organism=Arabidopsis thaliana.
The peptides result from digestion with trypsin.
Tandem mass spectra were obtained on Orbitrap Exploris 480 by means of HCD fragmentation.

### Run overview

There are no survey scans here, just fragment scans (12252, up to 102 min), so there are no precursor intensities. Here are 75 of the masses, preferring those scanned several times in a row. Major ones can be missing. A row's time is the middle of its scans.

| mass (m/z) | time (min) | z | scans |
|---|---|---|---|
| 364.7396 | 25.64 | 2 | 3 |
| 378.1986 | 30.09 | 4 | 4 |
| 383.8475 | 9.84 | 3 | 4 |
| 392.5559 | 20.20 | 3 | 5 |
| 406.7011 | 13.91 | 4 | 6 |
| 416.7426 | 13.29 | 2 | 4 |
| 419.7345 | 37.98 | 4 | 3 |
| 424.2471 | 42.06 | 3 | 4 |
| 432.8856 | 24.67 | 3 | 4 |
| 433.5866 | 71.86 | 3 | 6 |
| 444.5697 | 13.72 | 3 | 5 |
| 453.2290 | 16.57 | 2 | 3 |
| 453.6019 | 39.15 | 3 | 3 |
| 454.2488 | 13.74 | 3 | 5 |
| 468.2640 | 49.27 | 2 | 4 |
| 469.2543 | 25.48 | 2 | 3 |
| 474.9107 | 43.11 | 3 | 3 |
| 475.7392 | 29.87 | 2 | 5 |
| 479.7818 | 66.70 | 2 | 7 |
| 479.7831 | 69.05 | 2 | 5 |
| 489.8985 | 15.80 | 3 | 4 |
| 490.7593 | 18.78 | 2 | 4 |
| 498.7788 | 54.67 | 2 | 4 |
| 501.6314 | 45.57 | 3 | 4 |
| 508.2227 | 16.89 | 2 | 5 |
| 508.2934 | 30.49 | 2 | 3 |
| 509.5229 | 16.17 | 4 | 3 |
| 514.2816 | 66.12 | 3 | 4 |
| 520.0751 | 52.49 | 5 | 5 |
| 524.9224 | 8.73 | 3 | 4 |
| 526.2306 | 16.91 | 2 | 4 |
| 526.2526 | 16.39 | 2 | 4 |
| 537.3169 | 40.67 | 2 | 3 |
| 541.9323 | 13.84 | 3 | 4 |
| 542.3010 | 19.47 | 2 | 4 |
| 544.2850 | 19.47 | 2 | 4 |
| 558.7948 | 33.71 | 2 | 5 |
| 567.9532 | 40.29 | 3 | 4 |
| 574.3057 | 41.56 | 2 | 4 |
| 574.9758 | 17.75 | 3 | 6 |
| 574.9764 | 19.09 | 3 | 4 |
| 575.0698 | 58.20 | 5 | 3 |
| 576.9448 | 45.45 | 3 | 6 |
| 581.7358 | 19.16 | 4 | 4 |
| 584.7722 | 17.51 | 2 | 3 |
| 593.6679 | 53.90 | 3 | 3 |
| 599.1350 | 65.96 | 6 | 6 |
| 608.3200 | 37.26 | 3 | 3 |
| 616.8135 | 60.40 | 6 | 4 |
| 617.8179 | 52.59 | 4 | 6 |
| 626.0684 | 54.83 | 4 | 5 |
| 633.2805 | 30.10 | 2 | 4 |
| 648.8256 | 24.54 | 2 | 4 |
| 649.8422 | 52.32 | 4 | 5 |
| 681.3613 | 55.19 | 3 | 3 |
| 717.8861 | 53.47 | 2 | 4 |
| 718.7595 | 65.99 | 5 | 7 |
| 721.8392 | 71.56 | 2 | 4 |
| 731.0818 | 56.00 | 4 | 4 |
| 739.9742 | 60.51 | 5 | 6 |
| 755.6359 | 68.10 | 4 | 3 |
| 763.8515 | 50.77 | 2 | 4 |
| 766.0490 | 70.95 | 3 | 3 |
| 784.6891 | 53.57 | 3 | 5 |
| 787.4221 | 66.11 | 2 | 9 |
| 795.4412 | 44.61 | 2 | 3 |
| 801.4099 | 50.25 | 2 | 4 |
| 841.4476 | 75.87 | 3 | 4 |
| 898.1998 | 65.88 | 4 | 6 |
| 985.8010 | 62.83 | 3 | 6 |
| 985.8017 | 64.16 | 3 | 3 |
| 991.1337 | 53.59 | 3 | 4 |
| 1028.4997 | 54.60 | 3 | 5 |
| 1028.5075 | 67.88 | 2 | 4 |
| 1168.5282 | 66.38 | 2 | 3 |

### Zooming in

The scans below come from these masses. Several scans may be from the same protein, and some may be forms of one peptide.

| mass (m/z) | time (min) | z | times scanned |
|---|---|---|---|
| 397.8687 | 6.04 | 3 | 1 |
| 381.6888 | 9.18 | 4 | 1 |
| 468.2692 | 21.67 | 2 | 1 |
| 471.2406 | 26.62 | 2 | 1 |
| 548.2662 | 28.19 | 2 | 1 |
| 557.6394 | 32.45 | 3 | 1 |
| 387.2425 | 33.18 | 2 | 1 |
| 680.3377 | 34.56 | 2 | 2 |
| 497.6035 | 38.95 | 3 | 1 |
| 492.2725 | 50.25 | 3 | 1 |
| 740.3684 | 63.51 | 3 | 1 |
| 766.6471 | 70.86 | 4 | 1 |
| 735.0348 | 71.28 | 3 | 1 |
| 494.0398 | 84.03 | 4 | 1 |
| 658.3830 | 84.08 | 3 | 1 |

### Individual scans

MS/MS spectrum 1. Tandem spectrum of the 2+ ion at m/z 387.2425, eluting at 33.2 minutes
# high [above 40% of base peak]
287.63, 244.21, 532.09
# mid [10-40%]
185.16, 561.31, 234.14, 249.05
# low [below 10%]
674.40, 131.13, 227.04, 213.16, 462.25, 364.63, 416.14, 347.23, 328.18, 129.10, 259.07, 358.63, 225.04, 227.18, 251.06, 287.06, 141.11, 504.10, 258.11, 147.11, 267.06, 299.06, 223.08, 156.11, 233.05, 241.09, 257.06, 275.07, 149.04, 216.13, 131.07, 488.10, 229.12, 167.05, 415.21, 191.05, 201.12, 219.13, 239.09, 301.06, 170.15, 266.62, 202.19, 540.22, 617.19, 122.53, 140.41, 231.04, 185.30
Fragment matches: {"y1-H2O": 129.10, "y1": 147.11, "a2": 185.16, "b2": 213.16, "y2-H2O": 216.13, "y2": 234.14, "y3": 347.23, "y4": 462.25, "y5": 561.31, "y6": 674.40}
Top hit: VLVDISK
Probability correct: 99%

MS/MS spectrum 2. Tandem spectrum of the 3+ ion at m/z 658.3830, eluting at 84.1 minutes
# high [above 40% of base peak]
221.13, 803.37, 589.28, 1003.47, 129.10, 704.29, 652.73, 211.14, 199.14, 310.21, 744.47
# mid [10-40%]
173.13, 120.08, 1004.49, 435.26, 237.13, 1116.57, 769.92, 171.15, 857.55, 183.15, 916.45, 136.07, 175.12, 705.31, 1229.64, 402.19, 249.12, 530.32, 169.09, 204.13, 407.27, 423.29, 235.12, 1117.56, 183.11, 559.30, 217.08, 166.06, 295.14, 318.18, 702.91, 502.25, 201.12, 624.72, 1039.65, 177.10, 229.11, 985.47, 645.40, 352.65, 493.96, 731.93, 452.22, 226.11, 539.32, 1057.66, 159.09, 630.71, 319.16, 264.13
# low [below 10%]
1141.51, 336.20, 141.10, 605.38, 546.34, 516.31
Fragment matches: {"imm Y": 136.07, "a2": 171.15, "y1": 175.12, "b2": 199.14, "y4++": 295.14, "int PLV": 310.21, "int VVH": 336.20, "y5++": 352.65, "y6++": 402.19, "a4": 407.27, "int PLVL": 423.29, "b4": 435.26, "y3": 452.22, "y8++": 502.25, "y14+++": 559.30, "y4": 589.28, "b6": 645.40, "y5": 704.29, "b7": 744.47, "y13++": 769.92, "y6": 803.37, "b8": 857.55, "y7": 916.45, "y8-H2O": 985.47, "y8": 1003.47, "b10-H2O": 1039.65, "b10": 1057.66, "y9": 1116.57, "y10": 1229.64}
Top hit: VVVHPLVLLSIVDHYNR
Probability correct: 99%

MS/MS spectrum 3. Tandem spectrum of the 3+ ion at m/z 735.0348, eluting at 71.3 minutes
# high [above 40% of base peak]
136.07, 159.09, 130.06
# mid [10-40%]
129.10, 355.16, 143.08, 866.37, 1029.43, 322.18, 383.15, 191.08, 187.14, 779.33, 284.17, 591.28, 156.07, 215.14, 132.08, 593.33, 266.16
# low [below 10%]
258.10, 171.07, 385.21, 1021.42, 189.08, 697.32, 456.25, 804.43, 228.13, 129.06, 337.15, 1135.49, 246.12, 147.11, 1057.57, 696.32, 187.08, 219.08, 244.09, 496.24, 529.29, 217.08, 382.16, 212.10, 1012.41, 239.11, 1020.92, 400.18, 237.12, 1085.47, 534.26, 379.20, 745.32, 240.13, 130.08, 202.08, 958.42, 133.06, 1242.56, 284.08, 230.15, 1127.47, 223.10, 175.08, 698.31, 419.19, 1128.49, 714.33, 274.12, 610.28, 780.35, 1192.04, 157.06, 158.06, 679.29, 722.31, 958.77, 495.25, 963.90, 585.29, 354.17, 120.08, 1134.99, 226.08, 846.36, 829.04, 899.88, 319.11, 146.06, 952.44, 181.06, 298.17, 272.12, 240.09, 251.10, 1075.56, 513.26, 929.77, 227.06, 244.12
Fragment matches: {"imm F": 120.08, "imm Y": 136.07, "y2": 322.18, "b3": 379.20, "y3-H2O": 419.19, "b10-H2O++": 529.29, "y4": 534.26, "y5": 591.28, "b5": 593.33, "y6": 722.31, "y7": 779.33, "b7": 804.43, "y8": 866.37, "y9-NH3": 1012.41, "y9": 1029.43, "b10-H2O": 1057.57, "b10": 1075.56, "y10": 1128.49}
Top hit: IQHLTPNIGTVYSGMGPDFR
Probability correct: 90%

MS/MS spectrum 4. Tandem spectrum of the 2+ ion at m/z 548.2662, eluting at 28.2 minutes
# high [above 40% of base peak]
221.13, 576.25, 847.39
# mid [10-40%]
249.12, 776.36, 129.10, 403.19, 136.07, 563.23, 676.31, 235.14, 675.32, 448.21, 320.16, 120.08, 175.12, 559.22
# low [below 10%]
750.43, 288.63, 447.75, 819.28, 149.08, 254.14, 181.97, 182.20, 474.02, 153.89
Fragment matches: {"imm F": 120.08, "y1": 175.12, "a2": 221.13, "b2": 249.12, "y5++": 288.63, "b3": 320.16, "b4-H2O": 403.19, "y5-NH3": 559.22, "y5": 576.25, "y6": 675.32, "y7": 776.36, "y8": 847.39}
Top hit: TFATVPC(cam)GSR
Probability correct: 99%

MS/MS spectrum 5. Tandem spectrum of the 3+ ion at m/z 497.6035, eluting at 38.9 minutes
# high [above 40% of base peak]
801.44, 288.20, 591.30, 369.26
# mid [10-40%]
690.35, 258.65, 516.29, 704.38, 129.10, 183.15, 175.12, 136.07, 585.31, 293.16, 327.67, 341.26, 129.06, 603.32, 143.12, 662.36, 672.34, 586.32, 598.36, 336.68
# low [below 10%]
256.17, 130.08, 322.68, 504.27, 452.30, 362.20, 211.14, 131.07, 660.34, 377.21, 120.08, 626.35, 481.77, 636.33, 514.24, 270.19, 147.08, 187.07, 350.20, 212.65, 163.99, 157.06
Fragment matches: {"y1": 175.12, "int PL-CO": 183.15, "int PL": 211.14, "b2": 256.17, "b4++": 258.65, "y2-H2O": 270.19, "y2": 288.20, "b5-H2O++": 293.16, "b6-H2O++": 336.68, "a3": 341.26, "b3": 369.26, "y4": 504.27, "int PLSTD": 514.24, "b4": 516.29, "b5-H2O": 585.31, "y5": 591.30, "b5": 603.32, "b6-CH4SO": 626.35, "a6": 662.36, "b6-H2O": 672.34, "b6": 690.35, "y6": 704.38, "y7": 801.44}
Top hit: RVIM(ox)SSPLSTDLR
Probability correct: 99%

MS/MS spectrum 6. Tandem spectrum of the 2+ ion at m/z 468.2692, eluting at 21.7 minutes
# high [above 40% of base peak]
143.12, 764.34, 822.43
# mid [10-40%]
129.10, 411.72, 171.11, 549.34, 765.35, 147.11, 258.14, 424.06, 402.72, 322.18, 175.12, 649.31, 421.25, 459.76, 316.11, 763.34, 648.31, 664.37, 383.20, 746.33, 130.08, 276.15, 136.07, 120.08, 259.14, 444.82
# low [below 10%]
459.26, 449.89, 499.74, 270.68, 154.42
Fragment matches: {"imm F": 120.08, "a2": 143.12, "b2": 171.11, "y1": 175.12, "b5++": 258.14, "y2": 322.18, "y7-H2O++": 402.72, "y7++": 411.72, "y3": 421.25, "prec-H2O++": 459.26, "y4": 549.34, "y5": 664.37, "y7": 822.43}
Top hit: IGTDKVFR
Probability correct: 99%

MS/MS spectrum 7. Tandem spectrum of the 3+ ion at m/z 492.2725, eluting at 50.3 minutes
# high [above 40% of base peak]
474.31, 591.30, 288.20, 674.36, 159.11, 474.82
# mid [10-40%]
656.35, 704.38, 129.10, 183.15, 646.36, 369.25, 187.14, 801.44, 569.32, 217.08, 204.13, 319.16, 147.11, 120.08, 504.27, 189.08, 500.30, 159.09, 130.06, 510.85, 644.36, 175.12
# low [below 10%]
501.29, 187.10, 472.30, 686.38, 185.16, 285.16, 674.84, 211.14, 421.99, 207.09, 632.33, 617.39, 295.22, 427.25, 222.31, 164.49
Compared with scan 5, this peptide measures about 15.99 Da lighter. Shared peaks include scan 5's b3, y1, y2, y4, y5, y6 and y7. Shifted by that mass: scan 5's b4 to 500.30, b6 to 674.36.
Fragment matches: {"b2-NH3++": 120.08, "y1": 175.12, "int ST": 189.08, "int TD": 217.08, "b5-H2O++": 285.16, "y2": 288.20, "b3": 369.25, "a4": 472.30, "b4": 500.30, "y4": 504.27, "b5-H2O": 569.32, "y5": 591.30, "a6": 646.36, "b6-H2O": 656.35, "b6": 674.36, "y6-H2O": 686.38, "y6": 704.38, "y7": 801.44}
Top hit: RVIMSSPLSTDLR
Probability correct: 99%

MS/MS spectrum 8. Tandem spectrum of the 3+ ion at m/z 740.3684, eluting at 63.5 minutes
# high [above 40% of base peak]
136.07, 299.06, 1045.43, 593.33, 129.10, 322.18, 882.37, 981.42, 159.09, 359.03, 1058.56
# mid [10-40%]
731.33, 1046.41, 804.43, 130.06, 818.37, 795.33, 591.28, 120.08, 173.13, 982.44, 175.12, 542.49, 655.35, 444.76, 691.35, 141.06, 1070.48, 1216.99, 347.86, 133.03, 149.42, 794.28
Relative to scan 3, this peptide measures about 16.00 Da heavier. The peaks in common include that scan's b5, b7, y2 and y5. Moved by the same mass: scan 3's y7 to 795.33, y8 to 882.37, y9 to 1045.43.
Fragment matches: {"imm F": 120.08, "imm Y": 136.07, "y1": 175.12, "y2": 322.18, "y5": 591.28, "b5": 593.33, "y7": 795.33, "b7": 804.43, "y8-CH4SO": 818.37, "y8": 882.37, "y9": 1045.43, "b10-NH3": 1058.56}
Top hit: IQHLTPNIGTVYSGM(ox)GPDFR
Probability correct: 90%

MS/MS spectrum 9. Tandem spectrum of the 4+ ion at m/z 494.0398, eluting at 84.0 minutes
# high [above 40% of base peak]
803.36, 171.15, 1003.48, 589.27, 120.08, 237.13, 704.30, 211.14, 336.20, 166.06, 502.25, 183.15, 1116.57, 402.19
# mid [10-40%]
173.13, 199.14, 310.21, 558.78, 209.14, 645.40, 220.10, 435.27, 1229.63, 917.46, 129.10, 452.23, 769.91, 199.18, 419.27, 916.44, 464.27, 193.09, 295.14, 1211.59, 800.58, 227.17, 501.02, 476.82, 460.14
The same neutral mass as scan 2, in a different charge state and at about the same time. Recurring here: that scan's y6, y6++, y7, y8, y8++, y9, y10 and y13++.
Fragment matches: {"a2": 171.15, "int PL-CO": 183.15, "b2": 199.14, "int LL-CO": 199.18, "b4-H2O++": 209.14, "int PL": 211.14, "int LL": 227.17, "int VH": 237.13, "y4++": 295.14, "int PLV": 310.21, "int VVH": 336.20, "y6++": 402.19, "b4": 435.27, "y3": 452.23, "b9-H2O++": 476.82, "y8++": 502.25, "y9++": 558.78, "y4": 589.27, "b6": 645.40, "y5": 704.30, "y13++": 769.91, "y6": 803.36, "y7": 916.44, "y8": 1003.48, "y9": 1116.57, "y10": 1229.63}
Top hit: VVVHPLVLLSIVDHYNR
Probability correct: 99%

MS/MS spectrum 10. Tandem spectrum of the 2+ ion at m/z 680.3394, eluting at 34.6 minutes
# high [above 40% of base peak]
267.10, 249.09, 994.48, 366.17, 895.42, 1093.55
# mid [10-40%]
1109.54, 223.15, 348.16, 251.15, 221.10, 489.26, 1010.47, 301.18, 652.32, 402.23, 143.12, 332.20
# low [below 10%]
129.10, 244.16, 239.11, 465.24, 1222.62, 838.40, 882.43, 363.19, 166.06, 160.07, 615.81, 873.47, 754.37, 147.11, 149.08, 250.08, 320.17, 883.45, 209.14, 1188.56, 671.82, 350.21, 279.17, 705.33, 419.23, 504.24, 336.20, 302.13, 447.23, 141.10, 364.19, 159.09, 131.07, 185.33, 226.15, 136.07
Fragment matches: {"y1-H2O": 129.10, "imm Y": 136.07, "y1": 147.11, "imm W": 159.09, "y2-H2O": 226.15, "a2": 239.11, "y2": 244.16, "b2-H2O": 249.09, "b2": 267.10, "y3": 301.18, "int HVV": 336.20, "b3-H2O": 348.16, "b3": 366.17, "y4": 402.23, "b4-H2O": 447.23, "b4": 465.24, "y5": 489.26, "y11++": 615.81, "y6": 652.32, "y7": 838.40, "y8": 895.42, "y9": 994.48, "y10": 1093.55}
Top hit: EHVVGWYSTGPK
Probability correct: 99%

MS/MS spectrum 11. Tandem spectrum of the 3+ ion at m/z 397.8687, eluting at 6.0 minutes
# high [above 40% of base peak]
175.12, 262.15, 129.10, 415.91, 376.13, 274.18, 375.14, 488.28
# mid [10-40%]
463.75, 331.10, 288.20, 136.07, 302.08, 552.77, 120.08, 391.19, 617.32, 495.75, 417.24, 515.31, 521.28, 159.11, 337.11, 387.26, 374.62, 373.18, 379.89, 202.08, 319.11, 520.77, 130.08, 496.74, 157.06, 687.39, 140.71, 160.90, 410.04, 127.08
Fragment matches: {"y1": 175.12, "b2": 202.08, "y2": 274.18, "b3-H2O": 331.10, "y3": 387.26, "y8-CH4SO++": 463.75, "y8++": 495.75}
Top hit: SNM(ox)RGDQLVR
Probability correct: 99%

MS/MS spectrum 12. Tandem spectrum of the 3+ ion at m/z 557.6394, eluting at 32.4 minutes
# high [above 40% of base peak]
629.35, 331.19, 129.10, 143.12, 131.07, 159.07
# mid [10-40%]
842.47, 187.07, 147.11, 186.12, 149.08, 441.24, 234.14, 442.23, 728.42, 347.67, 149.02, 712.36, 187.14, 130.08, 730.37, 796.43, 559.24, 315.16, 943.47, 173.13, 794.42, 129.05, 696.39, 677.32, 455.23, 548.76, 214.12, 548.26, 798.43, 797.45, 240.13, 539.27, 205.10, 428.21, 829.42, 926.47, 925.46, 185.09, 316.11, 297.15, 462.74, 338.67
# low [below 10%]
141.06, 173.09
Fragment matches: {"y1-H2O": 129.10, "y1-NH3": 130.08, "int GT-H2O": 141.06, "y1": 147.11, "int GT": 159.07, "int PS": 185.09, "int VN-CO": 186.12, "int VN": 214.12, "y2": 234.14, "b2-H2O": 240.13, "b6++": 315.16, "y3": 331.19, "y4-H2O": 441.24, "y4-NH3": 442.23, "y6": 629.35, "b7-H2O": 712.36, "y7": 728.42, "b7": 730.37, "y8": 842.47, "b9-H2O": 925.46, "b9-H2O isotope": 926.47, "b9": 943.47}
Top hit: EKVNGTTVNVGIQPSK
Probability correct: 99%

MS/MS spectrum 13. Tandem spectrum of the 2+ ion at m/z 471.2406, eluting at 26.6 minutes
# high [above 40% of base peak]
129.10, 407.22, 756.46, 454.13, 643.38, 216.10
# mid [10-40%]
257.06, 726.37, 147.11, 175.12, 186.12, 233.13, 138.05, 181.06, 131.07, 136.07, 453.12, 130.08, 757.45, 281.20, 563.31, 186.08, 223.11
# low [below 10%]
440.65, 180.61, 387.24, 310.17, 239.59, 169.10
Fragment matches: {"y1-H2O": 129.10, "y1-NH3": 130.08, "imm Y": 136.07, "y1": 147.11, "b2": 216.10, "y3": 407.22, "y5": 563.31, "y6": 726.37}
Top hit: SQYGVPYK
Probability correct: 98%

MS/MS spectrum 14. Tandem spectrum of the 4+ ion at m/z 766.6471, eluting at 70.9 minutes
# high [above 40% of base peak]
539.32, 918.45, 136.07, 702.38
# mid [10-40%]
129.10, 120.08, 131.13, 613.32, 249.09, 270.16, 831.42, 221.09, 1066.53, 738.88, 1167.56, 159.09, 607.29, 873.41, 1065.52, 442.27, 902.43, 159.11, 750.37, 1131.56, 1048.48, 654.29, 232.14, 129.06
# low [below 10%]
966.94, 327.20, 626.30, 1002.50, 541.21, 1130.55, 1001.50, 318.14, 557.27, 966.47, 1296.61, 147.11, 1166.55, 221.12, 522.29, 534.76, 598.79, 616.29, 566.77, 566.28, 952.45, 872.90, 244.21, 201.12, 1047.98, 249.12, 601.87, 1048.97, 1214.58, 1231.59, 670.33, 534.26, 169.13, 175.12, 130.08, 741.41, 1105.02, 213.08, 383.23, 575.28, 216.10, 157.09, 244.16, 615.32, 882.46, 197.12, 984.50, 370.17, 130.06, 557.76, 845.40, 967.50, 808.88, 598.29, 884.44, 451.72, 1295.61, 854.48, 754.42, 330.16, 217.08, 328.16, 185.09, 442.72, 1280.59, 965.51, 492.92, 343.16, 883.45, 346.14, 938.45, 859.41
Fragment matches: -
Top hit: unidentified

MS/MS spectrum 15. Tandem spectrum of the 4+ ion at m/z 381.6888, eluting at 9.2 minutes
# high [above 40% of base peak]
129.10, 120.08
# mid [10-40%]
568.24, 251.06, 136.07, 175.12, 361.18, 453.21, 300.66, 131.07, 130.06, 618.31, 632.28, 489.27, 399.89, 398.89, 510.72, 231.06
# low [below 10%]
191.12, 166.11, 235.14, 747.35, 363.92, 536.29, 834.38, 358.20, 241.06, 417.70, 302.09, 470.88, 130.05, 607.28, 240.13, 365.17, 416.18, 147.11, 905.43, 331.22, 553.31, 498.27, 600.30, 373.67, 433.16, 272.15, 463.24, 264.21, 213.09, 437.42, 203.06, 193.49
Fragment matches: {"imm F": 120.08, "y1": 175.12, "int DD-CO": 203.06, "int DD": 231.06, "y5-H2O++": 300.66, "int DDA": 302.09, "y3": 361.18, "y6-H2O++": 365.17, "y7++": 417.70, "y8++": 453.21, "y12+++": 470.88, "y4": 489.27, "y9++": 510.72, "y10++": 568.24, "y5-H2O": 600.30, "y5": 618.31, "y11++": 632.28, "y6": 747.35, "y7": 834.38, "y8": 905.43}
Top hit: IFKDDASEEKGER
Probability correct: 99%

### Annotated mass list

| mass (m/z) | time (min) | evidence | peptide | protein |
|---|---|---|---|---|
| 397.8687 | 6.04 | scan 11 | SNM(ox)RGDQLVR | DJA6 |
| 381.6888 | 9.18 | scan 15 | IFKDDASEEKGER | CCT2 |
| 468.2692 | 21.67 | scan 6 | IGTDKVFR | PAB2 |
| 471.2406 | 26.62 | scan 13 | SQYGVPYK | APUM1 (or a close relative) |
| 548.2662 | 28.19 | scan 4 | TFATVPC(cam)GSR | F15G16.210 |
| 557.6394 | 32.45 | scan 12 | EKVNGTTVNVGIQPSK | RPL26A |
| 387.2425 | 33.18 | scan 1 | VLVDISK | CCT2 (or a close relative) |
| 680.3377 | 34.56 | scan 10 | EHVVGWYSTGPK | RPN8A |
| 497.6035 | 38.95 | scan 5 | RVIM(ox)SSPLSTDLR | RPL26A |
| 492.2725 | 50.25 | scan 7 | RVIMSSPLSTDLR | RPL26A |
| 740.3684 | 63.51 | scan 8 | IQHLTPNIGTVYSGM(ox)GPDFR | PAB2 |
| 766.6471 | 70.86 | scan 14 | unknown | - |
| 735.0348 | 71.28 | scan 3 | IQHLTPNIGTVYSGMGPDFR | PAB2 |
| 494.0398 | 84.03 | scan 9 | VVVHPLVLLSIVDHYNR | RPN8A |
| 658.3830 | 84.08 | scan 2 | VVVHPLVLLSIVDHYNR | RPN8A |

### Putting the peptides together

- Scans 1 and 15: 2 peptides of T-complex protein 1 subunit beta (CCT2, Q940P8). These scans cover residues 6-18 and 78-84 of its 527 residues. 1 of the peptides could also come from a close relative.
- Scans 2, 9 and 10: 2 peptides of 26S proteasome non-ATPase regulatory subunit 7 homolog A (RPN8A, O24412). These scans cover residues 17-33 and 96-107 of its 308 residues.
- Scans 3, 6 and 8: 2 peptides of Proteasome subunit alpha type-2-B (PAB2, Q8L4A7). These scans cover residues 65-84 and 213-220 of its 235 residues.
- Scans 5, 7 and 12: 2 peptides of Large ribosomal subunit protein uL24z (RPL26A, P51414). These scans cover residues 27-39 and 87-102 of its 146 residues.